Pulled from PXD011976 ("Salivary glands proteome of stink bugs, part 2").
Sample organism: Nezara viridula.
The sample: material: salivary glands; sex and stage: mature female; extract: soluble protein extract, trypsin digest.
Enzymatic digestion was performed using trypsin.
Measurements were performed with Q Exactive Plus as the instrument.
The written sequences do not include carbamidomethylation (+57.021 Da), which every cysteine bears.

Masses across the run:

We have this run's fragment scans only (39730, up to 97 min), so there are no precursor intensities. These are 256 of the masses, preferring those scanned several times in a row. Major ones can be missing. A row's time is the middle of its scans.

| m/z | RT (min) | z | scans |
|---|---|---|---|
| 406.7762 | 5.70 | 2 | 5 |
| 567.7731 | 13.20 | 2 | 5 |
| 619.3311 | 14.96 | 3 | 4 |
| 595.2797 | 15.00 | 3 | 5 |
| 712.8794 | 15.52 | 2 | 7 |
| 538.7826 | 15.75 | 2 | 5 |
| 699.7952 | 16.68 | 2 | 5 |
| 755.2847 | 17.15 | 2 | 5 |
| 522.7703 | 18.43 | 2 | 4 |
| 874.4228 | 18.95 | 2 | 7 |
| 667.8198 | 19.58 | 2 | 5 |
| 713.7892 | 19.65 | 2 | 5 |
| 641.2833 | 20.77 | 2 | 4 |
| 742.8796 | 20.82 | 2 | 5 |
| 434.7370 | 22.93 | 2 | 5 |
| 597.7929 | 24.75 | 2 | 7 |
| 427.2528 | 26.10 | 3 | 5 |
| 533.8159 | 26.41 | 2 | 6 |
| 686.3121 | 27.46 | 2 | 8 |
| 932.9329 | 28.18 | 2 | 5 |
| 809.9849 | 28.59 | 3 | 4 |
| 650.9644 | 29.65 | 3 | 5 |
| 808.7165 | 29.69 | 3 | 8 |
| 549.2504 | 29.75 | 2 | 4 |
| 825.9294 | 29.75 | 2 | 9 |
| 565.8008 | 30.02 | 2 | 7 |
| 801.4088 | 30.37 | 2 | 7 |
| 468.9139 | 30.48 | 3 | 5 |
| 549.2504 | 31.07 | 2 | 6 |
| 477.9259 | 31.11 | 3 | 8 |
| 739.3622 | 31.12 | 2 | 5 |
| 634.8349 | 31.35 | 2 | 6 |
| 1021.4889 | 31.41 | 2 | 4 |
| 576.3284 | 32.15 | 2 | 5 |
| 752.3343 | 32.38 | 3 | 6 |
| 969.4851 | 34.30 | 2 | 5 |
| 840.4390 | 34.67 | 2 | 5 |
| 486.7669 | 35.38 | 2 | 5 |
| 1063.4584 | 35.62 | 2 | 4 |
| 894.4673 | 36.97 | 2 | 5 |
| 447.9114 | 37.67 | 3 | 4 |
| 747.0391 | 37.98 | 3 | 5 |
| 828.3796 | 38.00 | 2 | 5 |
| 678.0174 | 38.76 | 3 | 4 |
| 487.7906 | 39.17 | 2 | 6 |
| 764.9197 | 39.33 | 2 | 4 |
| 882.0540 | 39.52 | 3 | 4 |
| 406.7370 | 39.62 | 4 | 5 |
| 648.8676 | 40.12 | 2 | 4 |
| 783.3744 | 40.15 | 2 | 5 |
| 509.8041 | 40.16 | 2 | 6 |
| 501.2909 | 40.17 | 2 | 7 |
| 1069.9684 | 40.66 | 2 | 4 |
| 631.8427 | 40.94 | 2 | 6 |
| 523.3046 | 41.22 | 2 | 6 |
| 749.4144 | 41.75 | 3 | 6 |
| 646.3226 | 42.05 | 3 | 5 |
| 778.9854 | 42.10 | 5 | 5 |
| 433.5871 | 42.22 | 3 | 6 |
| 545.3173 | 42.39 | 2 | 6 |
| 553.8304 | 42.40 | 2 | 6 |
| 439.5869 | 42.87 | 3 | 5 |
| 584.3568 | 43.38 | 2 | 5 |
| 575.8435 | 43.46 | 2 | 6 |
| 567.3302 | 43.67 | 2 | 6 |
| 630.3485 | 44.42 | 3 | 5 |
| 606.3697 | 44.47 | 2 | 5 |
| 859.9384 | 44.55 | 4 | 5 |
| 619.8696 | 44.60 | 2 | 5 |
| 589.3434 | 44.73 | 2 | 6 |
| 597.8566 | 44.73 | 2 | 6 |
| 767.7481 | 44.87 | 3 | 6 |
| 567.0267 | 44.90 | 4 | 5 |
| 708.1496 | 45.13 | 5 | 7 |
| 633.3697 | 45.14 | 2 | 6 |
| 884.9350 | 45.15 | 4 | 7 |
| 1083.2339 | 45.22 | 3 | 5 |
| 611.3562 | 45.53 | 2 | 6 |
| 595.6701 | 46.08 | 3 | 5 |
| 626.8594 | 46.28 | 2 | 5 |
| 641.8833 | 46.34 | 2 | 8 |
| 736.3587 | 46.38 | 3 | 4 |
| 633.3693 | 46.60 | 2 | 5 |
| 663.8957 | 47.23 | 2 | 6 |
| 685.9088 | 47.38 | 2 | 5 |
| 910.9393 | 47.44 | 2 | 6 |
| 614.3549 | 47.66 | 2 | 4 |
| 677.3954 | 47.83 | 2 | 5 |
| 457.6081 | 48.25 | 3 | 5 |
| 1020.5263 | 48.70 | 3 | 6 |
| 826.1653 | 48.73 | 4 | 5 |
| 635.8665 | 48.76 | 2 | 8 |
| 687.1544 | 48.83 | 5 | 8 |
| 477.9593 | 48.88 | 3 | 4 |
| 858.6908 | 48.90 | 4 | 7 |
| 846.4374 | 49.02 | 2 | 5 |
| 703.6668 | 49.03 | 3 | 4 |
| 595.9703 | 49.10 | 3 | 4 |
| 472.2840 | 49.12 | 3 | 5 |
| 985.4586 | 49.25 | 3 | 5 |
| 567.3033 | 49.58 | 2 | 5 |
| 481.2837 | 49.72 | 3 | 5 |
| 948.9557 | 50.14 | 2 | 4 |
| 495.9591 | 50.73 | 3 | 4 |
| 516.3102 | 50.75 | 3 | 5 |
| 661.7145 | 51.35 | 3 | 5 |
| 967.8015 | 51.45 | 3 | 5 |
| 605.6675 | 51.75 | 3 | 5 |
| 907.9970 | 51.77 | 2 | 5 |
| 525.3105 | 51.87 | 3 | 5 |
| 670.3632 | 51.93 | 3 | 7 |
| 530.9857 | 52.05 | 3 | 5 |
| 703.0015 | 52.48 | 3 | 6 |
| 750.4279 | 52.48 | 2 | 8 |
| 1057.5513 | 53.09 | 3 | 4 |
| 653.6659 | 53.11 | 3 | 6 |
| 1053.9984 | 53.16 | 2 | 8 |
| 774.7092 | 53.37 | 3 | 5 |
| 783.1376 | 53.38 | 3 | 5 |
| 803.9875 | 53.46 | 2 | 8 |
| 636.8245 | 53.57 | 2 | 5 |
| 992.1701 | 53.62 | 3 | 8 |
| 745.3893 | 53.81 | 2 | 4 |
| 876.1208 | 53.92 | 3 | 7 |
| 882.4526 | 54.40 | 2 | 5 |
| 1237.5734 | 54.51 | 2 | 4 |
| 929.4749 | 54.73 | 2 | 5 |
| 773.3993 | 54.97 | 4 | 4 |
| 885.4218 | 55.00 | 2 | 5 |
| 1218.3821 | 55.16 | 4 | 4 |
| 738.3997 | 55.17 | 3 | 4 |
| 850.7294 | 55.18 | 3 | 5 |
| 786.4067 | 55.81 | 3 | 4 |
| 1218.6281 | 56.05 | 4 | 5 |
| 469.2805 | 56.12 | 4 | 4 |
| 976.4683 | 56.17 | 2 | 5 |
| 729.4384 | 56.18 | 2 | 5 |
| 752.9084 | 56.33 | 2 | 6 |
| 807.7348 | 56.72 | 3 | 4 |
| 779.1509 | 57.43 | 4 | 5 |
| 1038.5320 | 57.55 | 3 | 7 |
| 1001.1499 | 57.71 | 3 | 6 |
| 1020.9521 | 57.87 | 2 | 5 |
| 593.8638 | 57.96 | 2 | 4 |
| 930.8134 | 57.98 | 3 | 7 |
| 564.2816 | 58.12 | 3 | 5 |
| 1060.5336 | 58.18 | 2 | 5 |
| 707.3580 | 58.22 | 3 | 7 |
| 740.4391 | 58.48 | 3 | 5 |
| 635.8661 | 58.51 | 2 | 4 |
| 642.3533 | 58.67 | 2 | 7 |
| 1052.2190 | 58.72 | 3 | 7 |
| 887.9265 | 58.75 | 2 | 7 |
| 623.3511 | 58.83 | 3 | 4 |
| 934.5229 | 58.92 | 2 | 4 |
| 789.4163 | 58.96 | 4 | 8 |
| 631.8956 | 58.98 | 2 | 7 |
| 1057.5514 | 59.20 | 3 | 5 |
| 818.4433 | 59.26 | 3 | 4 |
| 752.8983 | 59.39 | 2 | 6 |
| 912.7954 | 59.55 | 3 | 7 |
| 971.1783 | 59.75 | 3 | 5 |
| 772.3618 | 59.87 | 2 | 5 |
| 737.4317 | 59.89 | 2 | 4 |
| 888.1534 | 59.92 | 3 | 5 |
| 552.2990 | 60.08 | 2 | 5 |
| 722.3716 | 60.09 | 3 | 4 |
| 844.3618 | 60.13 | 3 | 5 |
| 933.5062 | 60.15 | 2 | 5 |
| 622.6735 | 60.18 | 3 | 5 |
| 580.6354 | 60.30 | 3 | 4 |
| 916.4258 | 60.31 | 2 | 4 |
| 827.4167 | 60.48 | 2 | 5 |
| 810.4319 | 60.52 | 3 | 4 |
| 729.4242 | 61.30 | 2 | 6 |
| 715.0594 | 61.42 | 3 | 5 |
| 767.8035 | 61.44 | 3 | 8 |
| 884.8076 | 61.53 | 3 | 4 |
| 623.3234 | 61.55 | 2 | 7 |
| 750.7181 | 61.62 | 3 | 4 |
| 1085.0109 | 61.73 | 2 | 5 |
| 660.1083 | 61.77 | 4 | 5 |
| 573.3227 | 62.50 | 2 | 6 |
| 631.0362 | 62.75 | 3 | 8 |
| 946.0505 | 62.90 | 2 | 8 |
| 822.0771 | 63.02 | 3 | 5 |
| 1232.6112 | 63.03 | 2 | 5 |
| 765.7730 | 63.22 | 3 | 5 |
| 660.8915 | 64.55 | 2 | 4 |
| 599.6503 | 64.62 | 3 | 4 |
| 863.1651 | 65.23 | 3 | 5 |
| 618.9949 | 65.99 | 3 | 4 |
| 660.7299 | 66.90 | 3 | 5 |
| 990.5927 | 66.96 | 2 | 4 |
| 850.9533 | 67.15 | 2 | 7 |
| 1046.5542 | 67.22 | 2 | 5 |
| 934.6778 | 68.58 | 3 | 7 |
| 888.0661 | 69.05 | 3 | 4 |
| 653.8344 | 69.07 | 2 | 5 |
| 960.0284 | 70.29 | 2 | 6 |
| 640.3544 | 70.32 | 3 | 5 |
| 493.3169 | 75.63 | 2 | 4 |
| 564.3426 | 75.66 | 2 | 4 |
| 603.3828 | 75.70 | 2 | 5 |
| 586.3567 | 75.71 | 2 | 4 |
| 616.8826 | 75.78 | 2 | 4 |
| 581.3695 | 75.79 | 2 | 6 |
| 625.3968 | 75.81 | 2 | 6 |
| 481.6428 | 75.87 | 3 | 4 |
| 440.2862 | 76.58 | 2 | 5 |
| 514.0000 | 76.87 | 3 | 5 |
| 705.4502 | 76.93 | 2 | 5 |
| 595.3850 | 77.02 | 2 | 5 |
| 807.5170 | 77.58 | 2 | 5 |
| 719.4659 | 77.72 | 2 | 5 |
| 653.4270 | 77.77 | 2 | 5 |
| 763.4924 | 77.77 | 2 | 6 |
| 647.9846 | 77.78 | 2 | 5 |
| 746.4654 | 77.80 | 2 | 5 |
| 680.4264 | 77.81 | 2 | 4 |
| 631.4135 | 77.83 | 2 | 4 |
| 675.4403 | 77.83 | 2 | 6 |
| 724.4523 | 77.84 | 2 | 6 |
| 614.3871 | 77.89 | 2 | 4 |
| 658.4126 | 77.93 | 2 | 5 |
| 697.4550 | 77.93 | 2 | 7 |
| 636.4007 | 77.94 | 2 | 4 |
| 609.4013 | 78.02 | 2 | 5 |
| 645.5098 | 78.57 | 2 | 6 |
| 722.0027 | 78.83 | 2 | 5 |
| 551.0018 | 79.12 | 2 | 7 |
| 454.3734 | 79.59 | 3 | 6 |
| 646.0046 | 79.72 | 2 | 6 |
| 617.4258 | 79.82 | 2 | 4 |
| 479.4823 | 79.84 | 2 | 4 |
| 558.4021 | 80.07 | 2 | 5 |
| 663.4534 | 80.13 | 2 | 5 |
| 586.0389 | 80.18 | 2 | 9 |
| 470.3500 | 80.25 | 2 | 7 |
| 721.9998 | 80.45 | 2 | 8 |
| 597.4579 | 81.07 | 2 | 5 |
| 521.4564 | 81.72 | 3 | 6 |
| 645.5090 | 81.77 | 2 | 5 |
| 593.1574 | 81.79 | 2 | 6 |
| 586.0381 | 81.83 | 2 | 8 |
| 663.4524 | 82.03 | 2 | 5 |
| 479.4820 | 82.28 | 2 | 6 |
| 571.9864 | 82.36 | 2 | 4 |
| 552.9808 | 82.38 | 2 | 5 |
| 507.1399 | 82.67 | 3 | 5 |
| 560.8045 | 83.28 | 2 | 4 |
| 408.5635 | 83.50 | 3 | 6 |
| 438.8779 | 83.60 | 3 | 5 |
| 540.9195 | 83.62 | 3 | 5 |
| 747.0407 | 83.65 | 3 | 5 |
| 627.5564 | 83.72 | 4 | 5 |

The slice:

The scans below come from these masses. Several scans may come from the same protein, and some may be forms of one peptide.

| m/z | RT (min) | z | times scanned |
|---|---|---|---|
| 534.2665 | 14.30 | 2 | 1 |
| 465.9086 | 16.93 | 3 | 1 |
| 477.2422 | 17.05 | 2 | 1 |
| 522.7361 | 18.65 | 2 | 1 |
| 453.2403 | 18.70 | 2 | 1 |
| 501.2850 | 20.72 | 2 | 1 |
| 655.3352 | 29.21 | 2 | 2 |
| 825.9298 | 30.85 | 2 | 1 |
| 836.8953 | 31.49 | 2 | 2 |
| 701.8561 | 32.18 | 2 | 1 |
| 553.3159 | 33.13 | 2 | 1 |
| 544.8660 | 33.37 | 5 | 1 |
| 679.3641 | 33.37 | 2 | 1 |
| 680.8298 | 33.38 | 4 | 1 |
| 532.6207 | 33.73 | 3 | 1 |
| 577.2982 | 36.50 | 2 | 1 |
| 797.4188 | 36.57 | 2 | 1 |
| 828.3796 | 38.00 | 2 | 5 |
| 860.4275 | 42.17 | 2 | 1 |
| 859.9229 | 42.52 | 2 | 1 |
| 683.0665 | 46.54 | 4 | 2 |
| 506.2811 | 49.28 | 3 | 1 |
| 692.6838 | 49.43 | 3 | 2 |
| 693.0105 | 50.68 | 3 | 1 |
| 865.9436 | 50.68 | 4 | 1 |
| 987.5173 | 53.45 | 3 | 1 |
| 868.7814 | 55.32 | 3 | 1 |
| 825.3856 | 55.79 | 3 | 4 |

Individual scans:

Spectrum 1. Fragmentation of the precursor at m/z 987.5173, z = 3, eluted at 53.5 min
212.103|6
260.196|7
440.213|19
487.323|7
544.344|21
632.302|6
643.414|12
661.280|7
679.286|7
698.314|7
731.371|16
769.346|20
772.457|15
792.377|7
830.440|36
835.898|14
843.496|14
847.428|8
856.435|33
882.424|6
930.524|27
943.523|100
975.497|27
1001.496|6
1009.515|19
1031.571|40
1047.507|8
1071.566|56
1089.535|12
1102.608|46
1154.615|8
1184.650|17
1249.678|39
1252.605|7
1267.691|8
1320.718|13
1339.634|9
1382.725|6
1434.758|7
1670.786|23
Rank 1: KGPYDAVVLPGGLDGSNAFATSAEVGNLLK 99%
Ions assigned:
* 260.196 = y2+ +LK
* 487.323 = y4+ +NL
* 544.344 = y5+ +G
* 643.414 = y6+ +V
* 772.457 = y7+ +E
* 843.496 = y8+ +A
* 930.524 = y9+ +S
* 1031.571 = y10+ +T
* 1102.608 = y11+ +A
* 1249.678 = y12+ +F
* 1320.718 = y13+ +A
* 1434.758 = y14+ +N
* 847.428 = y17++ +DGS
* 1009.515 = y21++
* 632.302 = b6+
* 731.371 = b7+ +V
* 830.440 = b8+ +V
* 943.523 = b9+ +L
* 1154.615 = b12+ +PGG
* 1382.725 = b14+ +LD
* 856.435 = b18++
* 212.103 = internal PGG
* 440.213 = internal PGGLD

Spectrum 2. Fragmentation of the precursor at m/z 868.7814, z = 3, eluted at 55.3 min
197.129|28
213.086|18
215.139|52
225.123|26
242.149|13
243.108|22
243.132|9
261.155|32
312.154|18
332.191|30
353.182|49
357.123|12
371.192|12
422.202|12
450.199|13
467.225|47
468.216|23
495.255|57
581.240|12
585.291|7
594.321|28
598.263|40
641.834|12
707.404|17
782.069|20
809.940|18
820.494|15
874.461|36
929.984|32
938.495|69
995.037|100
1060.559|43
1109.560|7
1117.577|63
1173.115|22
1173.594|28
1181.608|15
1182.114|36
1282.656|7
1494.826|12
Rank 1: ELQNMLQEDELRDAVLLVYANK 99%
Ions assigned:
* 261.155 = y2+ +NK
* 332.191 = y3+ +A
* 495.255 = y4+ +Y
* 594.321 = y5+ +V
* 707.404 = y6+ +L
* 820.494 = y7+ +L
* 809.940 = y14++
* 874.461 = y15++ +E
* 938.495 = y16++ +Q
* 995.037 = y17++ +L
* 1060.559 = y18++ +M
* 1117.577 = y19++ +N
* 1181.608 = y20++ +Q
* 243.132 = b2+ +EL
* 371.192 = b3+ +Q
* 929.984 = y16-NH3++
* 225.123 = b2-H2O+
* 353.182 = b3-H2O+
* 467.225 = b4-H2O+
* 468.216 = b4-NH3+
* 598.263 = b5-H2O+
* 215.139 = a2+
* 242.149 = internal LQ
* 243.108 = internal QN
* 1182.114 = y20++ M+1

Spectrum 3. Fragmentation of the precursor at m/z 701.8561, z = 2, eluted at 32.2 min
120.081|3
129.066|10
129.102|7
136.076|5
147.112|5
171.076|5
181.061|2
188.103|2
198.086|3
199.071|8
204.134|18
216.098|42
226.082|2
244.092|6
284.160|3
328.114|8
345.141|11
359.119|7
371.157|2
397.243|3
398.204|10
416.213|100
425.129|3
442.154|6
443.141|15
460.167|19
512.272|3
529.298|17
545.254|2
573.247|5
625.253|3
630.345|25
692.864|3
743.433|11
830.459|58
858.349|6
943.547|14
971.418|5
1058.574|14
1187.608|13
Rank 1: TNEDISITLPDGK 99%
Ions assigned:
* 147.112 = y1+ +K
* 204.134 = y2+ +G
* 416.213 = y4+ +PD
* 529.298 = y5+ +L
* 630.345 = y6+ +T
* 743.433 = y7+ +I
* 830.459 = y8+ +S
* 943.547 = y9+ +I
* 1058.574 = y10+ +D
* 1187.608 = y11+ +E
* 216.098 = b2+ +TN
* 345.141 = b3+ +E
* 460.167 = b4+ +D
* 573.247 = b5+ +I
* 129.102 = y1-H2O+
* 398.204 = y4-H2O+
* 512.272 = y5-NH3+
* 198.086 = b2-H2O+
* 199.071 = b2-NH3+
* 328.114 = b3-NH3+
* 442.154 = b4-H2O+
* 443.141 = b4-NH3+
* 188.103 = a2+
* 545.254 = a5+
* 226.082 = internal NE-H2O
* 244.092 = internal NE
* 359.119 = internal NED

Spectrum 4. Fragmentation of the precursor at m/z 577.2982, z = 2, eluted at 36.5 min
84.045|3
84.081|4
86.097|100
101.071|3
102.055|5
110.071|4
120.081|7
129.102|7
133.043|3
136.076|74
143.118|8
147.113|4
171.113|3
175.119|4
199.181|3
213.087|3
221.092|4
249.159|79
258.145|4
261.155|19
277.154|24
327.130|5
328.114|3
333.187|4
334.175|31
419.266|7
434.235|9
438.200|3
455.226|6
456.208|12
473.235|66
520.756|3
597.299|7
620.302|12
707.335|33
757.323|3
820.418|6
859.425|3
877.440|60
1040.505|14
Rank 1: IYGISFPDNK 99%
Ions assigned:
* 147.113 = y1+ +K
* 261.155 = y2+ +N
* 473.235 = y4+ +PD
* 620.302 = y5+ +F
* 707.335 = y6+ +S
* 820.418 = y7+ +I
* 877.440 = y8+ +G
* 1040.505 = y9+ +Y
* 520.756 = y9++
* 277.154 = b2+ +IY
* 334.175 = b3+ +G
* 129.102 = y1-H2O+
* 455.226 = y4-H2O+
* 456.208 = y4-NH3+
* 859.425 = y8-H2O+
* 249.159 = a2+
* 143.118 = internal GI-CO
* 171.113 = internal GI
* 213.087 = internal PD
* 221.092 = internal YG
* 258.145 = internal GIS
* 327.130 = internal PDN
* 84.081 = imm K-NH3
* 86.097 = imm L/I
* 120.081 = imm F
* 136.076 = imm Y

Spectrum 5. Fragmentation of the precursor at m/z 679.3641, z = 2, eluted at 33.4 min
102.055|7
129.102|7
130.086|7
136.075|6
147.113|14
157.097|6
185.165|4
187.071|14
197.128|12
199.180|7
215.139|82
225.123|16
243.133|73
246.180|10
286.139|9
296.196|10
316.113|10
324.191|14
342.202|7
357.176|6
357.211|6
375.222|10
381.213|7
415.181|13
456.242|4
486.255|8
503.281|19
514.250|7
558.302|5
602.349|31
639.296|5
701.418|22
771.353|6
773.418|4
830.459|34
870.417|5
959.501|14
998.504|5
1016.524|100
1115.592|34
Rank 1: ELVGEEVVQEVK 99%
Ions assigned:
* 147.113 = y1+ +K
* 246.180 = y2+ +V
* 375.222 = y3+ +E
* 503.281 = y4+ +Q
* 602.349 = y5+ +V
* 701.418 = y6+ +V
* 830.459 = y7+ +E
* 959.501 = y8+ +E
* 1016.524 = y9+ +G
* 1115.592 = y10+ +V
* 558.302 = y10++
* 243.133 = b2+ +EL
* 342.202 = b3+ +V
* 129.102 = y1-H2O+
* 130.086 = y1-NH3+
* 357.211 = y3-H2O+
* 486.255 = y4-NH3+
* 998.504 = y9-H2O+
* 225.123 = b2-H2O+
* 324.191 = b3-H2O+
* 381.213 = b4-H2O+
* 639.296 = b6-H2O+
* 102.055 = a1+
* 215.139 = a2+
* 157.097 = internal VG
* 187.071 = internal GE
* 286.139 = internal VGE
* 316.113 = internal GEE
* 357.176 = internal VQE
* 415.181 = internal VGEE
* 456.242 = internal EVVQ

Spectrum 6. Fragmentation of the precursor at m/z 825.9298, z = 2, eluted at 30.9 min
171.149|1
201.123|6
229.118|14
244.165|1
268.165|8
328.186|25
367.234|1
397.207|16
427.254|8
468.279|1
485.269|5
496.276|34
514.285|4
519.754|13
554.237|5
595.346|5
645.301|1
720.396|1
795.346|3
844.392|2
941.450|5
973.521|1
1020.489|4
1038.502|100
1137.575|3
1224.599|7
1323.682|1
Rank 1: no peptide assigned

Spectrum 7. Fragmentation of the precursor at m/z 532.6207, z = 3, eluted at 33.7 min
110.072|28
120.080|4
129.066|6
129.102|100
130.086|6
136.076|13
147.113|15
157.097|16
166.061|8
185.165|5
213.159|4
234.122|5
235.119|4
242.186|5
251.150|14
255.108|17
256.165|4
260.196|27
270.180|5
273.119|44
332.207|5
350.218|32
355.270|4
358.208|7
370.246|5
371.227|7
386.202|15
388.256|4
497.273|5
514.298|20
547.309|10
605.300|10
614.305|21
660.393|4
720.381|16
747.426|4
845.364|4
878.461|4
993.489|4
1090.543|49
Rank 1: GVVIHPDMSLTEAVK 99%
Ions assigned:
* 147.113 = y1+ +K
* 547.309 = y5+
* 660.393 = y6+ +L
* 747.426 = y7+ +S
* 878.461 = y8+ +M
* 993.489 = y9+ +D
* 1090.543 = y10+ +P
* 614.305 = y11++ +H
* 720.381 = y13++ +VI
* 157.097 = b2+ +GV
* 256.165 = b3+ +V
* 130.086 = y1-NH3+
* 605.300 = y11-H2O++
* 129.102 = a2+
* 185.165 = internal VI-CO
* 213.159 = internal VI
* 235.119 = internal HP
* 251.150 = internal IH
* 350.218 = internal VIH
* 110.072 = imm H

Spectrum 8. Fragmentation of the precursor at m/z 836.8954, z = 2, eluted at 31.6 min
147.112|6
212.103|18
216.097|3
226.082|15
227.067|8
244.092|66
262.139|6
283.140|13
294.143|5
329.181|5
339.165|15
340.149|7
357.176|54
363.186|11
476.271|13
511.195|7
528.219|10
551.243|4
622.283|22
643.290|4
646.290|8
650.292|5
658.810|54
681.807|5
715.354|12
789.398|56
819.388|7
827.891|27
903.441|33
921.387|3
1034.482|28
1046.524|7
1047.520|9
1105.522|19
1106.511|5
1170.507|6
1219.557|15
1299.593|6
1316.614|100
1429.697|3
Rank 1: QDLPNAMNPSELTDK 99%
Ions assigned:
* 147.112 = y1+ +K
* 262.139 = y2+ +D
* 363.186 = y3+ +T
* 476.271 = y4+ +L
* 789.398 = y7+ +PSE
* 903.441 = y8+ +N
* 1034.482 = y9+ +M
* 1105.522 = y10+ +A
* 1219.557 = y11+ +N
* 1316.614 = y12+ +P
* 658.810 = y12++
* 1429.697 = y13+ +L
* 715.354 = y13++
* 244.092 = b2+ +QD
* 357.176 = b3+ +L
* 1299.593 = y12-NH3+
* 650.292 = y12-NH3++
* 226.082 = b2-H2O+
* 227.067 = b2-NH3+
* 339.165 = b3-H2O+
* 340.149 = b3-NH3+
* 551.243 = b5-NH3+
* 622.283 = b6-NH3+
* 216.097 = a2+
* 329.181 = a3+
* 827.891 = p-H2O++
* 212.103 = internal PN
* 283.140 = internal PNA
* 528.219 = internal PNAMN
* 643.290 = internal PSELTD

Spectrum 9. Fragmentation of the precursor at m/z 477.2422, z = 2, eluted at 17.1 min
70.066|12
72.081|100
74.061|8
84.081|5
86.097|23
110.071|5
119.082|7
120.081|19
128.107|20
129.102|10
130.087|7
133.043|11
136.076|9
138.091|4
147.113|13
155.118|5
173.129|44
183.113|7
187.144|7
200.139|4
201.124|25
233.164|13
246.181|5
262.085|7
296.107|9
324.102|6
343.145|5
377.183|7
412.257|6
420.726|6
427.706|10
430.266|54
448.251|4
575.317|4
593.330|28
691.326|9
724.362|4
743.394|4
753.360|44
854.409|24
Rank 1: VTCYPSVK 99%
Ions assigned:
* 147.113 = y1+ +K
* 246.181 = y2+ +V
* 430.266 = y4+ +PS
* 593.330 = y5+ +Y
* 753.360 = y6+ +C
* 377.183 = y6++
* 854.409 = y7+ +T
* 427.706 = y7++
* 201.124 = b2+ +VT
* 129.102 = y1-H2O+
* 130.087 = y1-NH3+
* 412.257 = y4-H2O+
* 575.317 = y5-H2O+
* 183.113 = b2-H2O+
* 343.145 = b3-H2O+
* 173.129 = a2+
* 262.085 = internal TC
* 296.107 = internal CY-CO
* 324.102 = internal CY
* 70.066 = imm P
* 72.081 = imm V
* 74.061 = imm T
* 84.081 = imm K-NH3
* 133.043 = imm C(cam)
* 136.076 = imm Y

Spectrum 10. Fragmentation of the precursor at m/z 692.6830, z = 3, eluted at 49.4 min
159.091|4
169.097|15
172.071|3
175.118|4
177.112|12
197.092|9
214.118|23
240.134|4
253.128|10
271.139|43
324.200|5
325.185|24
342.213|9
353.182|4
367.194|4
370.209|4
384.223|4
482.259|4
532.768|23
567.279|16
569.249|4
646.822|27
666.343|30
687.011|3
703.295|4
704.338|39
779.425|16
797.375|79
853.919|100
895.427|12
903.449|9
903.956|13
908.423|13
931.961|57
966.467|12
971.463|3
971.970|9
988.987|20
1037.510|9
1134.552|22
Rank 1: VNGVLWDLDRPLEFSCR 99%
Ions assigned:
* 175.118 = y1+ +R
* 569.249 = y4+ +FSC
* 908.423 = y7+ +PLE
* 532.768 = y8++ +R
* 646.822 = y10++ +LD
* 704.338 = y11++ +D
* 797.375 = y12++ +W
* 853.919 = y13++ +L
* 903.449 = y14++ +V
* 931.961 = y15++ +G
* 988.987 = y16++ +N
* 214.118 = b2+ +VN
* 271.139 = b3+ +G
* 370.209 = b4+ +V
* 197.092 = b2-NH3+
* 253.128 = b3-H2O+
* 353.182 = b4-NH3+
* 342.213 = a4+
* 687.011 = p-NH3+++
* 172.071 = internal NG
* 384.223 = internal NGVL
* 159.091 = imm W
* 903.956 = y14++ M+1

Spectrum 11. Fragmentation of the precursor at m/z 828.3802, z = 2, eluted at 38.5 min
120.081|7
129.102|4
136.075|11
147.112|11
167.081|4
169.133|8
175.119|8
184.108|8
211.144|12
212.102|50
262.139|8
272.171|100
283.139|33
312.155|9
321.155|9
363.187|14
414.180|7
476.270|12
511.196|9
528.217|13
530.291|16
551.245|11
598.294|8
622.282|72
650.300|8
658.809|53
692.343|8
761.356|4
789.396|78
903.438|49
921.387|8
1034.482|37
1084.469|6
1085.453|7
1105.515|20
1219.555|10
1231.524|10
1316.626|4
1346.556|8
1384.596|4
Compared with scan 8, the neutral mass is about 17.03 Da lighter. Shared peaks include scan 8's y3+, y4+, y7+, y8+, y9+, y10+, y11+ and y12++.
Rank 1: (-17.03)-QDLPNAMNPSELTDK 99%
Ions assigned:
* 147.112 = y1+ +K
* 262.139 = y2+ +D
* 363.187 = y3+ +T
* 476.270 = y4+ +L
* 692.343 = y6+ +SE
* 789.396 = y7+ +P
* 903.438 = y8+ +N
* 1034.482 = y9+ +M
* 1105.515 = y10+ +A
* 1219.555 = y11+ +N
* 658.809 = y12++ +P
* 551.245 = b5+
* 622.282 = b6+ +A
* 129.102 = y1-H2O+
* 650.300 = y12-NH3++
* 312.155 = a3+
* 184.108 = internal PN-CO
* 212.102 = internal PN
* 283.139 = internal PNA
* 414.180 = internal PNAM
Likely also present: LPVDFYCYPNDPR (2+, m/z 828.38): y1+ 175.119, b2+ 211.144, y2+ 272.171, y5+ 598.294, y6+ 761.356, y7+ 921.387, y9+ 1231.524

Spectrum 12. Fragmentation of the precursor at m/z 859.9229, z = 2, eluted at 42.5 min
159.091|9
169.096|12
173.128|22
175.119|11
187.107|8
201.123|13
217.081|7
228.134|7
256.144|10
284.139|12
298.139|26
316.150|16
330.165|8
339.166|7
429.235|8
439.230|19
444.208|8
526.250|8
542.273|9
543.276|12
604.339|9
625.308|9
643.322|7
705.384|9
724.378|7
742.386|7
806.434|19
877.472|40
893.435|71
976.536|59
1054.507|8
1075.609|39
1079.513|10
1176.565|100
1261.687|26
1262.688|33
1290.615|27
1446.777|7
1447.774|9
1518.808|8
Rank 1: VSELNPWPSYIEER 99%
Ions assigned:
* 175.119 = y1+ +R
* 893.435 = y7+
* 1079.513 = y8+ +W
* 1176.565 = y9+ +P
* 1290.615 = y10+ +N
* 187.107 = b2+ +VS
* 316.150 = b3+ +E
* 429.235 = b4+ +L
* 543.276 = b5+ +N
* 169.096 = b2-H2O+
* 298.139 = b3-H2O+
* 526.250 = b5-NH3+
* 217.081 = internal SE
* 228.134 = internal LN
* 256.144 = internal PW-CO
* 284.139 = internal PW
* 330.165 = internal SEL
* 444.208 = internal SELN
* 159.091 = imm W
Likely also present: TVAGGAWVVATTAATSVR (2+, m/z 859.47): b2+ 201.123, y6+ 604.339, b7+ 643.322, y7+ 705.384, b8+ 742.386, y8+ 806.434, y9+ 877.472, y10+ 976.536, y11+ 1075.609, y12+ 1261.687, y15+ 1446.777

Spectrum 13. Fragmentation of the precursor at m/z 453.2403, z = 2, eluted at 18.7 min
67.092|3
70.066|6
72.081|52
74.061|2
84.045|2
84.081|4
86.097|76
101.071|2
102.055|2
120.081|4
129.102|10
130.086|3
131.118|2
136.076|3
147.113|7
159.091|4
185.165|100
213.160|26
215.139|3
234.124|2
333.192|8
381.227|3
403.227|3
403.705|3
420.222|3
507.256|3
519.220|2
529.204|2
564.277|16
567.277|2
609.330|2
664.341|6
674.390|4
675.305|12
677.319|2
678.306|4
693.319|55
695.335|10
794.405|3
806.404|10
Rank 1: VIEGSSWK 99%
Ions assigned:
* 147.113 = y1+ +K
* 333.192 = y2+ +W
* 420.222 = y3+ +S
* 507.256 = y4+ +S
* 564.277 = y5+ +G
* 693.319 = y6+ +E
* 806.404 = y7+ +I
* 403.705 = y7++
* 213.160 = b2+ +VI
* 129.102 = y1-H2O+
* 130.086 = y1-NH3+
* 675.305 = y6-H2O+
* 185.165 = a2+
* 72.081 = imm V
* 84.045 = imm E-H2O
* 84.081 = imm K-NH3
* 86.097 = imm L/I
* 102.055 = imm E
* 159.091 = imm W

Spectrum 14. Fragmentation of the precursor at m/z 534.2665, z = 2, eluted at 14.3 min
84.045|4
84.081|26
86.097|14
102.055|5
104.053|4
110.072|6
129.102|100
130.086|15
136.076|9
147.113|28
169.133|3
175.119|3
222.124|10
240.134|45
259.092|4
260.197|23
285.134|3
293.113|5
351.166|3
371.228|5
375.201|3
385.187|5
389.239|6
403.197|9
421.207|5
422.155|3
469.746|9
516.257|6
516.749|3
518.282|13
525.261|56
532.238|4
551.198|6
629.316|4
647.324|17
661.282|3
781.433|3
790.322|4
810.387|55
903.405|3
Rank 1: EKYEEELK 98%
Ions assigned:
* 147.113 = y1+ +K
* 260.197 = y2+ +L
* 389.239 = y3+ +E
* 518.282 = y4+ +E
* 647.324 = y5+ +E
* 810.387 = y6+ +Y
* 469.746 = y7++ +K
* 421.207 = b3+ +EKY
* 129.102 = y1-H2O+
* 130.086 = y1-NH3+
* 371.228 = y3-H2O+
* 629.316 = y5-H2O+
* 240.134 = b2-H2O+
* 403.197 = b3-H2O+
* 532.238 = b4-H2O+
* 661.282 = b5-H2O+
* 790.322 = b6-H2O+
* 903.405 = b7-H2O+
* 102.055 = a1+
* 525.261 = p-H2O++
* 259.092 = internal EE
* 293.113 = internal YE
* 422.155 = internal YEE
* 551.198 = internal YEEE
* 84.045 = imm E-H2O
* 84.081 = imm K-NH3
* 86.097 = imm L/I
* 136.076 = imm Y

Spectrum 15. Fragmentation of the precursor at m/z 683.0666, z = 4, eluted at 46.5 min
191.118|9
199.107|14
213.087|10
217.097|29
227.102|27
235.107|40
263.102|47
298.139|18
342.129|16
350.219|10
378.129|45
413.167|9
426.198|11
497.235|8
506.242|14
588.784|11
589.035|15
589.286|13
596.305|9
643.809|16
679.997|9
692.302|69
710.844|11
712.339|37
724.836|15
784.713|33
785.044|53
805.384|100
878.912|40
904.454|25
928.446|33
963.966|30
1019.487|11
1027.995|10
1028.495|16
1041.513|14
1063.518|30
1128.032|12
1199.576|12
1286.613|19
Rank 1: FDDPEAQAVFWHSSAHVLGEAMER 99%
Ions assigned:
* 506.242 = y4+
* 692.302 = y6+ +GE
* 805.384 = y7+ +L
* 904.454 = y8+ +V
* 1041.513 = y9+ +H
* 1199.576 = y11+ +SA
* 1286.613 = y12+ +S
* 643.809 = y12++
* 712.339 = y13++ +H
* 878.912 = y15++ +FW
* 928.446 = y16++ +V
* 963.966 = y17++ +A
* 1027.995 = y18++ +Q
* 1063.518 = y19++ +A
* 1128.032 = y20++ +E
* 784.713 = y21+++ +P
* 588.784 = y21++++
* 263.102 = b2+ +FD
* 378.129 = b3+ +D
* 235.107 = a2+
* 199.107 = internal PE-CO
* 213.087 = internal DP
* 227.102 = internal PE
* 298.139 = internal PEA
* 342.129 = internal DPE
* 350.219 = internal HVL
* 413.167 = internal DPEA
* 426.198 = internal PEAQ
* 497.235 = internal PEAQA
* 596.305 = internal PEAQAV
* 589.035 = y21++++ M+1
* 589.286 = y21++++ M+2
* 785.044 = y21+++ M+1
* 1028.495 = y18++ M+1

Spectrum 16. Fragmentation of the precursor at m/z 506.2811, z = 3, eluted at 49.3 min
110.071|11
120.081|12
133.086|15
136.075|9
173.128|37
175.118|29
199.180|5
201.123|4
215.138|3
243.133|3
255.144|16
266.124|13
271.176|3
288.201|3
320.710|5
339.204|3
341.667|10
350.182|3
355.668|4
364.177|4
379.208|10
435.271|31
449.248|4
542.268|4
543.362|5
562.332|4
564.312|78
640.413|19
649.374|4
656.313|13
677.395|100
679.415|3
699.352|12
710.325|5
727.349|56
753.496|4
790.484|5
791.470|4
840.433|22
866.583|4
Rank 1: GAHIYNALIEFIR 99%
Ions assigned:
* 175.118 = y1+ +R
* 288.201 = y2+ +I
* 435.271 = y3+ +F
* 564.312 = y4+ +E
* 677.395 = y5+ +I
* 339.204 = y5++
* 790.484 = y6+ +L
* 266.124 = b3+ +GAH
* 379.208 = b4+ +I
* 542.268 = b5+ +Y
* 656.313 = b6+ +N
* 727.349 = b7+ +A
* 364.177 = b7++
* 840.433 = b8+ +L
* 271.176 = y2-NH3+
* 710.325 = b7-NH3+
* 355.668 = b7-NH3++
* 699.352 = a7+
* 215.138 = internal IE-CO
* 243.133 = internal IE
* 110.071 = imm H
* 120.081 = imm F
* 136.075 = imm Y

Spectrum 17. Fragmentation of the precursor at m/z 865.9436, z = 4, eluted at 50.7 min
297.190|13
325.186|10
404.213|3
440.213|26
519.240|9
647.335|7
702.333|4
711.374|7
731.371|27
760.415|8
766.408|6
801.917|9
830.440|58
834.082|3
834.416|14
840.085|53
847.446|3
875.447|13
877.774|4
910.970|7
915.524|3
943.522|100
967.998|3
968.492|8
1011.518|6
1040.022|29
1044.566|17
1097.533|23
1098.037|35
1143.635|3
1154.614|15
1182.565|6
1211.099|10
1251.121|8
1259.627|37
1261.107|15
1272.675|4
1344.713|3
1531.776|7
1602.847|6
Relative to scan 1, the neutral mass is about 500.22 Da heavier. Shared peaks include scan 1's b7+, b8+, b9+ and b12+. Moved by the same mass: scan 1's y2+ to 760.415 (y6+ here), y5+ to 1044.566 (y9+ here), y6+ to 1143.635 (y10+ here), y7+ to 1272.675 (y11+ here), y10+ to 1531.776 (y14+ here).
Rank 1: KGPYDAVVLPGGLDGSNAFATSAEVGNLLKDQEK 99%
Ions assigned:
* 404.213 = y3+ +QEK
* 519.240 = y4+ +D
* 647.335 = y5+ +K
* 760.415 = y6+ +L
* 1044.566 = y9+ +GNL
* 1143.635 = y10+ +V
* 1272.675 = y11+ +E
* 1531.776 = y14+ +TSA
* 766.408 = y14++
* 1602.847 = y15+ +A
* 801.917 = y15++
* 875.447 = y16++ +F
* 910.970 = y17++ +A
* 967.998 = y18++ +N
* 1011.518 = y19++ +S
* 1040.022 = y20++ +G
* 1097.533 = y21++ +D
* 1211.099 = y24++ +GGL
* 1259.627 = y25++ +P
* 840.085 = y25+++
* 877.774 = y26+++ +L
* 731.371 = b7+
* 830.440 = b8+ +V
* 943.522 = b9+ +L
* 1154.614 = b12+ +PGG
* 1251.121 = y25-NH3++
* 711.374 = b15-H2O++
* 915.524 = a9+
* 325.186 = internal LPGG
* 440.213 = internal PGGLD
* 1098.037 = y21++ M+1

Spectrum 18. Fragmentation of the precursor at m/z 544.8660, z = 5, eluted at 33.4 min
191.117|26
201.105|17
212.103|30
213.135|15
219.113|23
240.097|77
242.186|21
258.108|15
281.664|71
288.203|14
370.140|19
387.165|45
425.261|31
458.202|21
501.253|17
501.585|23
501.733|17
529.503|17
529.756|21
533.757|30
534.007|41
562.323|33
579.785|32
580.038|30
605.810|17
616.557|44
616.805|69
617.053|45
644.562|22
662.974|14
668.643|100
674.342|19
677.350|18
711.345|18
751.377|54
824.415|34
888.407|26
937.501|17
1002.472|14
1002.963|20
Rank 1: EQFALKPMNCPGHCLIFDHHIR 99%
Ions assigned:
* 288.203 = y2+ +IR
* 425.261 = y3+ +H
* 213.135 = y3++
* 562.323 = y4+ +H
* 281.664 = y4++
* 677.350 = y5+ +D
* 824.415 = y6+ +F
* 937.501 = y7+ +I
* 605.810 = y9++ +CL
* 674.342 = y10++ +H
* 751.377 = y12++ +PG
* 501.253 = y12+++
* 888.407 = y14++ +NC
* 668.643 = y16+++ +PM
* 711.345 = y17+++ +K
* 258.108 = b2+ +EQ
* 240.097 = b2-H2O+
* 387.165 = b3-H2O+
* 458.202 = b4-H2O+
* 191.117 = internal FA-CO
* 219.113 = internal FA
* 242.186 = internal LK
* 501.585 = y12+++ M+1

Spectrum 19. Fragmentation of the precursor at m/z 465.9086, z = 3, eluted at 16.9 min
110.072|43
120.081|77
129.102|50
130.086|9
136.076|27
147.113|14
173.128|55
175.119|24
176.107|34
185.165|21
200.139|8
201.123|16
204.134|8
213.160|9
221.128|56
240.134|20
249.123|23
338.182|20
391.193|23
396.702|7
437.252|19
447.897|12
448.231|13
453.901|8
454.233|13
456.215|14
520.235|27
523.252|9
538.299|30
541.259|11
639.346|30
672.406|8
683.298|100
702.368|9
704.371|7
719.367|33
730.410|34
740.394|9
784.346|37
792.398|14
Rank 1: EKVDSPTTTVYR 99%
Ions assigned:
* 175.119 = y1+ +R
* 338.182 = y2+ +Y
* 437.252 = y3+ +V
* 538.299 = y4+ +T
* 639.346 = y5+ +T
* 740.394 = y6+ +T
* 240.134 = b2-H2O+
* 454.233 = b4-H2O+
* 541.259 = b5-H2O+
* 136.076 = imm Y

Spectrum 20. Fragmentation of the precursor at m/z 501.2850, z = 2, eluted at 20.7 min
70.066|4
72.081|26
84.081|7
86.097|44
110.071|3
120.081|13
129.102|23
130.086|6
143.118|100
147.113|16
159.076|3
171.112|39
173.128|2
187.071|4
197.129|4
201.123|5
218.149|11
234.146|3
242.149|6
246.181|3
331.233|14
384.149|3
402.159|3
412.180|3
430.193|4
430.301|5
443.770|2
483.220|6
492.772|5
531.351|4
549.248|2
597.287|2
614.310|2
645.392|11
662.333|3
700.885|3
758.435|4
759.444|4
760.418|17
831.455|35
Rank 1: GLADNTVIAK 99%
Ions assigned:
* 147.113 = y1+ +K
* 218.149 = y2+ +A
* 331.233 = y3+ +I
* 430.301 = y4+ +V
* 531.351 = y5+ +T
* 645.392 = y6+ +N
* 760.418 = y7+ +D
* 831.455 = y8+ +A
* 171.112 = b2+ +GL
* 242.149 = b3+ +A
* 129.102 = y1-H2O+
* 130.086 = y1-NH3+
* 201.123 = y2-NH3+
* 143.118 = a2+
* 492.772 = p-NH3++
* 159.076 = internal AD-CO
* 187.071 = internal AD
* 402.159 = internal ADNT
* 430.193 = internal DNTV
* 72.081 = imm V
* 84.081 = imm K-NH3
* 86.097 = imm L/I

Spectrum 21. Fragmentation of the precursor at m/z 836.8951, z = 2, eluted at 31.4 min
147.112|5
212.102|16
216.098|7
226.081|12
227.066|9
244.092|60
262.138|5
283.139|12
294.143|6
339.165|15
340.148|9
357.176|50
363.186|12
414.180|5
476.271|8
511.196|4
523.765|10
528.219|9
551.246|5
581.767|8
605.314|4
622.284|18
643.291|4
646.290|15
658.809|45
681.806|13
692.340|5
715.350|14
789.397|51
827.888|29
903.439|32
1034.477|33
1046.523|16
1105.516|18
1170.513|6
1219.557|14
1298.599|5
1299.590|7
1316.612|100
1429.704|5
Same precursor as scan 8 and at about the same time. Recurring here: scan 8's y8+, y9+, y10+, y11+, y12+, y12++, y13+ and y13++.
Rank 1: QDLPNAMNPSELTDK 99%
Ions assigned:
* 147.112 = y1+ +K
* 262.138 = y2+ +D
* 363.186 = y3+ +T
* 476.271 = y4+ +L
* 605.314 = y5+ +E
* 692.340 = y6+ +S
* 789.397 = y7+ +P
* 903.439 = y8+ +N
* 1034.477 = y9+ +M
* 1105.516 = y10+ +A
* 1219.557 = y11+ +N
* 1316.612 = y12+ +P
* 658.809 = y12++
* 1429.704 = y13+ +L
* 715.350 = y13++
* 244.092 = b2+ +QD
* 357.176 = b3+ +L
* 1298.599 = y12-H2O+
* 1299.590 = y12-NH3+
* 226.081 = b2-H2O+
* 227.066 = b2-NH3+
* 339.165 = b3-H2O+
* 340.148 = b3-NH3+
* 551.246 = b5-NH3+
* 622.284 = b6-NH3+
* 216.098 = a2+
* 827.888 = p-H2O++
* 212.102 = internal PN
* 283.139 = internal PNA
* 414.180 = internal PNAM
* 528.219 = internal PNAMN
* 643.291 = internal PSELTD

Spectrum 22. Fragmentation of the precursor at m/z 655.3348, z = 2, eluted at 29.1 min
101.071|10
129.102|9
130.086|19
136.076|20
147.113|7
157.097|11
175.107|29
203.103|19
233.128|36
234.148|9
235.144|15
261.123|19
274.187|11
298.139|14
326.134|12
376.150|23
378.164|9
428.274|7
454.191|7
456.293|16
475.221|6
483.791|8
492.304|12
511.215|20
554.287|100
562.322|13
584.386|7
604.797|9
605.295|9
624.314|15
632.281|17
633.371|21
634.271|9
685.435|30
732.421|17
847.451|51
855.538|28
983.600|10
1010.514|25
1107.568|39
Rank 1: TTPYDVASQISK 99%
Ions assigned:
* 147.113 = y1+ +K
* 234.148 = y2+ +S
* 562.322 = y5+ +SQI
* 732.421 = y7+ +VA
* 847.451 = y8+ +D
* 1010.514 = y9+ +Y
* 1107.568 = y10+ +P
* 554.287 = y10++
* 203.103 = b2+ +TT
* 129.102 = y1-H2O+
* 130.086 = y1-NH3+
* 175.107 = a2+
* 233.128 = internal PY-CO
* 261.123 = internal PY
* 376.150 = internal PYD
* 378.164 = internal YDV
* 475.221 = internal PYDV
* 101.071 = imm Q
* 136.076 = imm Y

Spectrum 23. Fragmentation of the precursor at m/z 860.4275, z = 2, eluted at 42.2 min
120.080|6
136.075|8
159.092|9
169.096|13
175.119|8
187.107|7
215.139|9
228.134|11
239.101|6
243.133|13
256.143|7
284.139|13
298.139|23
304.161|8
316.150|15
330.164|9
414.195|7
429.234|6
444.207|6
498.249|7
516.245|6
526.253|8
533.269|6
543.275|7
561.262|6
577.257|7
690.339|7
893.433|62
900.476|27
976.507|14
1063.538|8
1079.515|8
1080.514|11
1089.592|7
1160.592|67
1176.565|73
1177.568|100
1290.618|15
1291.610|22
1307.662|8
Rank 1: VSELNPWPSYIEER selected as M+1 99%
Ions assigned:
* 175.119 = y1+ +R
* 304.161 = y2+ +E
* 893.433 = y7+
* 1079.515 = y8+ +W
* 1176.565 = y9+ +P
* 1290.618 = y10+ +N
* 187.107 = b2+ +VS
* 316.150 = b3+ +E
* 429.234 = b4+ +L
* 543.275 = b5+ +N
* 169.096 = b2-H2O+
* 298.139 = b3-H2O+
* 526.253 = b5-NH3+
* 215.139 = internal EL-CO
* 228.134 = internal LN
* 243.133 = internal EL
* 256.143 = internal PW-CO
* 284.139 = internal PW
* 330.164 = internal SEL
* 444.207 = internal SELN
* 136.075 = imm Y
* 159.092 = imm W
* 1080.514 = y8+ M+1
* 1177.568 = y9+ M+1
* 1291.610 = y10+ M+1

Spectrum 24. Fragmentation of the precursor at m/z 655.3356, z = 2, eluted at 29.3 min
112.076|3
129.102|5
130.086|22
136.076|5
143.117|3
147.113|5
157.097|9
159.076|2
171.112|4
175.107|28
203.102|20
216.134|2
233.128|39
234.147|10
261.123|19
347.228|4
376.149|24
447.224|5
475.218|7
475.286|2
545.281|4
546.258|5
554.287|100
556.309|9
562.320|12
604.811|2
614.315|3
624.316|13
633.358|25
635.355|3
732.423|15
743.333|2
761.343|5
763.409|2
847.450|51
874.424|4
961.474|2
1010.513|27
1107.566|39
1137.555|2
The same precursor as scan 22 and at about the same time. The peaks in common include that scan's y1+, y2+, y5+, y7+, y8+, y9+, y10+ and y10++.
Rank 1: TTPYDVASQISK 99%
Ions assigned:
* 147.113 = y1+ +K
* 234.147 = y2+ +S
* 347.228 = y3+ +I
* 475.286 = y4+ +Q
* 562.320 = y5+ +S
* 633.358 = y6+ +A
* 732.423 = y7+ +V
* 847.450 = y8+ +D
* 1010.513 = y9+ +Y
* 1107.566 = y10+ +P
* 554.287 = y10++
* 604.811 = y11++ +T
* 203.102 = b2+ +TT
* 129.102 = y1-H2O+
* 130.086 = y1-NH3+
* 216.134 = y2-H2O+
* 545.281 = y10-H2O++
* 175.107 = a2+
* 143.117 = internal VA-CO
* 159.076 = internal AS
* 171.112 = internal VA
* 233.128 = internal PY-CO
* 261.123 = internal PY
* 376.149 = internal PYD
* 475.218 = internal PYDV
* 546.258 = internal PYDVA
* 136.076 = imm Y

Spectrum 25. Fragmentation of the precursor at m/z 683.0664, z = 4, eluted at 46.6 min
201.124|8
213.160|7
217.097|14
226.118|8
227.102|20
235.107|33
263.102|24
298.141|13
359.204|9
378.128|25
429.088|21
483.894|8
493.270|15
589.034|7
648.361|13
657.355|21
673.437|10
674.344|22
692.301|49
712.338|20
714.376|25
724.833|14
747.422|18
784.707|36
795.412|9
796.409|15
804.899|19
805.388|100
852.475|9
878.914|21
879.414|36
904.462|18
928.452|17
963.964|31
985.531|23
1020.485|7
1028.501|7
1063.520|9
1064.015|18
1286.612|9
Same precursor as scan 15 and at about the same time. Shared peaks include scan 15's y8+, y12+, y13++, y15++, y16++, y17++, y19++ and y21+++.
Rank 1: FDDPEAQAVFWHSSAHVLGEAMER 90%
Ions assigned:
* 692.301 = y6+
* 805.388 = y7+ +L
* 904.462 = y8+ +V
* 1286.612 = y12+
* 712.338 = y13++ +H
* 878.914 = y15++ +FW
* 928.452 = y16++ +V
* 963.964 = y17++ +A
* 1063.520 = y19++ +AQ
* 784.707 = y21+++ +PE
* 263.102 = b2+ +FD
* 378.128 = b3+ +D
* 235.107 = a2+
* 213.160 = internal VL
* 227.102 = internal PE
* 298.141 = internal PEA
* 879.414 = y15++ M+1
* 1064.015 = y19++ M+1

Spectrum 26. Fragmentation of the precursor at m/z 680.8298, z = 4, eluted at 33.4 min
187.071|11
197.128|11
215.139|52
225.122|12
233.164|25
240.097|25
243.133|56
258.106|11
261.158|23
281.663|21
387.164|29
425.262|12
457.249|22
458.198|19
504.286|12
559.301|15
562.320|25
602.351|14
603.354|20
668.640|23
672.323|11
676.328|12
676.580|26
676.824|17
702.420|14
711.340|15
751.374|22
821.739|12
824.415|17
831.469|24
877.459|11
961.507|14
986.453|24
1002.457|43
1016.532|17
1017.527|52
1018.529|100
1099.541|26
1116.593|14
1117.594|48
The same neutral mass as scan 18, in a different charge state and at about the same time. The peaks in common include that scan's b2+, y3+, y4+, y4++, y6+, y12++, y16+++ and y17+++.
Rank 1: EQFALKPMNCPGHCLIFDHHIR 90%
Ions assigned:
* 425.262 = y3+ +HIR
* 562.320 = y4+ +H
* 281.663 = y4++
* 824.415 = y6+ +FD
* 751.374 = y12++
* 1002.457 = y16++
* 668.640 = y16+++
* 711.340 = y17+++ +K
* 821.739 = y20+++ +FAL
* 258.106 = b2+ +EQ
* 240.097 = b2-H2O+
* 387.164 = b3-H2O+
* 458.198 = b4-H2O+
* 676.328 = p-H2O++++
* 676.580 = p-NH3++++

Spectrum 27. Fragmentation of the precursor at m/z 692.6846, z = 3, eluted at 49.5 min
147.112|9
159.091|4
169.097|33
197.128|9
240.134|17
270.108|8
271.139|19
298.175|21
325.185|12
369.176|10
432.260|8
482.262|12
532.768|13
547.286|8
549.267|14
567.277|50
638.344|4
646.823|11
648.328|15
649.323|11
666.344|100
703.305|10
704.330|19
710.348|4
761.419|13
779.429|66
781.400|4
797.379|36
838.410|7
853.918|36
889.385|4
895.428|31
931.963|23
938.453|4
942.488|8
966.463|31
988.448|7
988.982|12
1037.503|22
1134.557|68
The same precursor as scan 10 and at about the same time. Recurring here: scan 10's b3+, y8++, y10++, y11++, y12++, y13++, y15++ and y16++.
Rank 1: VNGVLWDLDRPLEFSCR 99%
Ions assigned:
* 532.768 = y8++
* 646.823 = y10++ +LD
* 704.330 = y11++ +D
* 797.379 = y12++ +W
* 853.918 = y13++ +L
* 931.963 = y15++ +GV
* 988.982 = y16++ +N
* 271.139 = b3+ +VNG
* 159.091 = imm W

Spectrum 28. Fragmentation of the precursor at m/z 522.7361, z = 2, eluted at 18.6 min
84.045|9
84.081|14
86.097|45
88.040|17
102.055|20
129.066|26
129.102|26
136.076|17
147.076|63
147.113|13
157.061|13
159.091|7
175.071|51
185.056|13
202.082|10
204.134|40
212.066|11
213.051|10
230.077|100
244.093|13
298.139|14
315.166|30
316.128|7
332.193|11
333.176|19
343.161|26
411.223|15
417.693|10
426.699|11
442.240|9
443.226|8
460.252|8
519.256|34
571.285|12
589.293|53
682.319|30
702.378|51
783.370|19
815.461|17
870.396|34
Rank 1: SSSTYWEGK 99%
Ions assigned:
* 147.113 = y1+ +K
* 204.134 = y2+ +G
* 333.176 = y3+ +E
* 519.256 = y4+ +W
* 682.319 = y5+ +Y
* 783.370 = y6+ +T
* 870.396 = y7+ +S
* 175.071 = b2+ +SS
* 129.102 = y1-H2O+
* 315.166 = y3-H2O+
* 426.699 = y7-H2O++
* 157.061 = b2-H2O+
* 244.093 = b3-H2O+
* 147.076 = a2+
* 316.128 = internal WE
* 84.045 = imm E-H2O
* 84.081 = imm K-NH3
* 102.055 = imm E
* 136.076 = imm Y
* 159.091 = imm W
Likely also present: DNLLEQQGK (2+, m/z 522.77): b2+ 230.077, y3+ 332.193, b3+ 343.161, y4+ 460.252, y5+ 589.293, y6+ 702.378, y7+ 815.461

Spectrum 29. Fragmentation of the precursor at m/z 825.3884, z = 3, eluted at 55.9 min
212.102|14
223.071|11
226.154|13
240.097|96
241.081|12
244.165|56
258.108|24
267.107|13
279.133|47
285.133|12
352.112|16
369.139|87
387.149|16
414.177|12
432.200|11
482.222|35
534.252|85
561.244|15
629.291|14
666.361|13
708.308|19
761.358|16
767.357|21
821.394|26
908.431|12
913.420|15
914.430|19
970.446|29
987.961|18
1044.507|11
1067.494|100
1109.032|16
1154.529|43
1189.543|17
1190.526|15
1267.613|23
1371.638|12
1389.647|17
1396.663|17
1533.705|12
Rank 1: EQELFFFHELSPGSCFFQPK 99%
Ions assigned:
* 244.165 = y2+ +PK
* 666.361 = y5+ +FFQ
* 913.420 = y7+ +SC
* 970.446 = y8+ +G
* 1067.494 = y9+ +P
* 534.252 = y9++
* 1154.529 = y10+ +S
* 1267.613 = y11+ +L
* 1396.663 = y12+ +E
* 1533.705 = y13+ +H
* 767.357 = y13++
* 914.430 = y15++ +FF
* 987.961 = y16++ +F
* 1044.507 = y17++ +L
* 1109.032 = y18++ +E
* 258.108 = b2+ +EQ
* 387.149 = b3+ +E
* 226.154 = y2-H2O+
* 240.097 = b2-H2O+
* 241.081 = b2-NH3+
* 369.139 = b3-H2O+
* 482.222 = b4-H2O+
* 629.291 = b5-H2O+
* 1189.543 = b9-H2O+
* 1190.526 = b9-NH3+
* 1389.647 = b11-H2O+
* 267.107 = internal HE
* 285.133 = internal FH
* 414.177 = internal FHE
* 432.200 = internal FFH
* 561.244 = internal FFHE

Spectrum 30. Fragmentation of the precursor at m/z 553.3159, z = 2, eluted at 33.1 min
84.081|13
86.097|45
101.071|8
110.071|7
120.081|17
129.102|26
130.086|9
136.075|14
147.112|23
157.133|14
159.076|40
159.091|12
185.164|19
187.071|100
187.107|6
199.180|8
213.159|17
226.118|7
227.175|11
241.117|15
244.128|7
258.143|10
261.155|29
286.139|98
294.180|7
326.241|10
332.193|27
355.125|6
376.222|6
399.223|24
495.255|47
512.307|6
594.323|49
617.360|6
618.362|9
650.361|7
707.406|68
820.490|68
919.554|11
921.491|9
Relative to scan 2, this peptide measures about 1498.71 Da lighter. Recurring here: scan 2's y2+, y3+, y4+, y5+, y6+ and y7+.
Rank 1: DAVLLVYANK 99%
Ions assigned:
* 147.112 = y1+ +K
* 261.155 = y2+ +N
* 332.193 = y3+ +A
* 495.255 = y4+ +Y
* 594.323 = y5+ +V
* 707.406 = y6+ +L
* 820.490 = y7+ +L
* 919.554 = y8+ +V
* 187.071 = b2+ +DA
* 286.139 = b3+ +V
* 399.223 = b4+ +L
* 512.307 = b5+ +L
* 129.102 = y1-H2O+
* 130.086 = y1-NH3+
* 244.128 = y2-NH3+
* 159.076 = a2+
* 258.143 = a3+
* 185.164 = internal VL-CO
* 199.180 = internal LL-CO
* 213.159 = internal VL
* 227.175 = internal LL
* 326.241 = internal VLL
* 376.222 = internal LVY
* 84.081 = imm K-NH3
* 86.097 = imm L/I
* 136.075 = imm Y

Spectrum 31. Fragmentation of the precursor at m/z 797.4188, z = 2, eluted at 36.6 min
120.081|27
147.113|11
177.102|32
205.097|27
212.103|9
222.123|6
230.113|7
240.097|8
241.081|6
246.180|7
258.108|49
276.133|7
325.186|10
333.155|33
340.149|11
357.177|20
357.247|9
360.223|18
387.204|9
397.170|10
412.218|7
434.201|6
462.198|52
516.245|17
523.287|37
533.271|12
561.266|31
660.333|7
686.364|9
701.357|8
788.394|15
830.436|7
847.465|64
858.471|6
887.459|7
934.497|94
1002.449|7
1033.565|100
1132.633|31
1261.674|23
Rank 1: GFQEVVSPNIYNVK 99%
Ions assigned:
* 147.113 = y1+ +K
* 246.180 = y2+ +V
* 360.223 = y3+ +N
* 523.287 = y4+ +Y
* 847.465 = y7+ +PNI
* 934.497 = y8+ +S
* 1033.565 = y9+ +V
* 1132.633 = y10+ +V
* 1261.674 = y11+ +E
* 205.097 = b2+ +GF
* 333.155 = b3+ +Q
* 462.198 = b4+ +E
* 561.266 = b5+ +V
* 660.333 = b6+ +V
* 830.436 = y7-NH3+
* 686.364 = y12-H2O++
* 177.102 = a2+
* 434.201 = a4+
* 533.271 = a5+
* 212.103 = internal PN
* 230.113 = internal QE-CO
* 240.097 = internal QE-H2O
* 258.108 = internal QE
* 276.133 = internal FQ
* 325.186 = internal PNI
* 357.177 = internal QEV
* 412.218 = internal SPNI
* 701.357 = internal PNIYNV
* 120.081 = imm F

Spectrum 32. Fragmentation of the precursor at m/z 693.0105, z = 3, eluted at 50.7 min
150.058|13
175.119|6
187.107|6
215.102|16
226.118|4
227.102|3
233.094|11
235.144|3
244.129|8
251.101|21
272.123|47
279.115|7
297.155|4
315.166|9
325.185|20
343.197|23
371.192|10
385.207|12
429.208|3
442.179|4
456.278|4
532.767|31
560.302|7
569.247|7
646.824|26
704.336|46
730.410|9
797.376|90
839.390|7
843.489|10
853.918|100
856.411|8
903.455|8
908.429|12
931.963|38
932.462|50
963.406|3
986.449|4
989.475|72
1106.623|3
Against scan 27, the neutral mass is about 0.98 Da heavier. The peaks in common include that scan's y8++, y10++, y11++, y12++, y13++ and y15++. Shifted by that mass, divided by the ion's charge: scan 27's b3+ to 272.123, y16++ to 989.475.
Rank 1: VN(+0.98)GVLWDLDRPLEFSCR 99%
Ions assigned:
* 175.119 = y1+ +R
* 569.247 = y4+ +FSC
* 908.429 = y7+ +PLE
* 532.767 = y8++ +R
* 646.824 = y10++ +LD
* 704.336 = y11++ +D
* 797.376 = y12++ +W
* 853.918 = y13++ +L
* 903.455 = y14++ +V
* 931.963 = y15++ +G
* 989.475 = y16++ +N(+0.98)
* 215.102 = b2+ +VN(+0.98)
* 272.123 = b3+ +G
* 371.192 = b4+ +V
* 187.107 = a2+
* 244.129 = a3+
* 343.197 = a4+
* 385.207 = internal N(+0.98)GVL
* 932.462 = y15++ M+1

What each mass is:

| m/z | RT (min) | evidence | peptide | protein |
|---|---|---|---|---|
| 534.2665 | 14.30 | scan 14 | EKYEEELK | threonine--tRNA ligase (A0A9P0HIP2) |
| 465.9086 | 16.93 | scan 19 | EKVDSPTTTVYR | threonine--tRNA ligase (A0A9P0HIP2) |
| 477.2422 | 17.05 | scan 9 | VTCYPSVK | DJ-1/PfpI domain-containing protein (A0A9P0HQR9) |
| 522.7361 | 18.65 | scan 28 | SSSTYWEGK | threonine--tRNA ligase (A0A9P0HIP2) |
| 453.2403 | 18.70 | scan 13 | VIEGSSWK | threonine--tRNA ligase (A0A9P0HIP2) |
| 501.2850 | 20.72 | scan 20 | GLADNTVIAK | threonine--tRNA ligase (A0A9P0HIP2) |
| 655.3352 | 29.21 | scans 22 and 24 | TTPYDVASQISK | threonine--tRNA ligase (A0A9P0HIP2) |
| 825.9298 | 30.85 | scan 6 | unlabelled | - |
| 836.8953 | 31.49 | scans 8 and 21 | QDLPNAMNPSELTDK | ADP-ribosylation factor (A0A9P0E9H6) |
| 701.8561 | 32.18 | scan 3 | TNEDISITLPDGK | threonine--tRNA ligase (A0A9P0HIP2) |
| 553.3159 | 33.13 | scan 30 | DAVLLVYANK | ADP-ribosylation factor (A0A9P0E9H6) |
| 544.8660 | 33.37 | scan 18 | EQFALKPMNCPGHCLIFDHHIR | threonine--tRNA ligase (A0A9P0HIP2) |
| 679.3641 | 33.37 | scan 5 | ELVGEEVVQEVK | DJ-1/PfpI domain-containing protein (A0A9P0HQR9) |
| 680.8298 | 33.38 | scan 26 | EQFALKPMNCPGHCLIFDHHIR | threonine--tRNA ligase (A0A9P0HIP2) |
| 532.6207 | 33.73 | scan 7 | GVVIHPDMSLTEAVK | DJ-1/PfpI domain-containing protein (A0A9P0HQR9) |
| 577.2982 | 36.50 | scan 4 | IYGISFPDNK | threonine--tRNA ligase (A0A9P0HIP2) |
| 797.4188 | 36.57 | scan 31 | GFQEVVSPNIYNVK | threonine--tRNA ligase (A0A9P0HIP2) |
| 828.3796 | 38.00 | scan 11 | (-17.03)-QDLPNAMNPSELTDK | ADP-ribosylation factor (A0A9P0E9H6) |
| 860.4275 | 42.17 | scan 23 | VSELNPWPSYIEER selected as M+1 | threonine--tRNA ligase (A0A9P0HIP2) |
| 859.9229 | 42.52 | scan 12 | VSELNPWPSYIEER | threonine--tRNA ligase (A0A9P0HIP2) |
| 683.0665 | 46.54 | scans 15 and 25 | FDDPEAQAVFWHSSAHVLGEAMER | threonine--tRNA ligase (A0A9P0HIP2) |
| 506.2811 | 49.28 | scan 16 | GAHIYNALIEFIR | threonine--tRNA ligase (A0A9P0HIP2) |
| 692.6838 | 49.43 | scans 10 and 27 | VNGVLWDLDRPLEFSCR | threonine--tRNA ligase (A0A9P0HIP2) |
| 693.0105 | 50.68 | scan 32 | VN(+0.98)GVLWDLDRPLEFSCR | threonine--tRNA ligase (A0A9P0HIP2) |
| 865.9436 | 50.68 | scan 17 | KGPYDAVVLPGGLDGSNAFATSAEVGNLLKDQEK | DJ-1/PfpI domain-containing protein (A0A9P0HQR9) |
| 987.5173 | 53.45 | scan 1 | KGPYDAVVLPGGLDGSNAFATSAEVGNLLK | DJ-1/PfpI domain-containing protein (A0A9P0HQR9) |
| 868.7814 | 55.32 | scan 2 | ELQNMLQEDELRDAVLLVYANK | ADP-ribosylation factor (A0A9P0E9H6) |
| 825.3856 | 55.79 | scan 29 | EQELFFFHELSPGSCFFQPK | threonine--tRNA ligase (A0A9P0HIP2) |

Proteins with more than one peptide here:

- Scans 1, 5, 7, 9 and 17: 5 peptides of DJ-1/PfpI domain-containing protein (NEZAVI_LOCUS14372, A0A9P0HQR9). These scans cover residues 84-132, 158-165 and 205-216 of its 221 residues.
- Scans 2, 8, 11, 21 and 30: 3 peptides of ADP-ribosylation factor (NEZAVI_LOCUS2091, A0A9P0E9H6). These scans cover residues 106-142 of its 181 residues.
- Scans 3, 4, 10, 12, 13, 14, 15, 16, 18, 19, 20, 22, 23, 24, 25, 26, 27, 28, 29, 31 and 32: 15 peptides of threonine--tRNA ligase (NEZAVI_LOCUS11481, A0A9P0HIP2). These scans cover residues 105-118, 127-134, 137-196, 202-225, 300-311, 338-346, 355-364, 387-419, 426-439 and 462-483 of its 780 residues.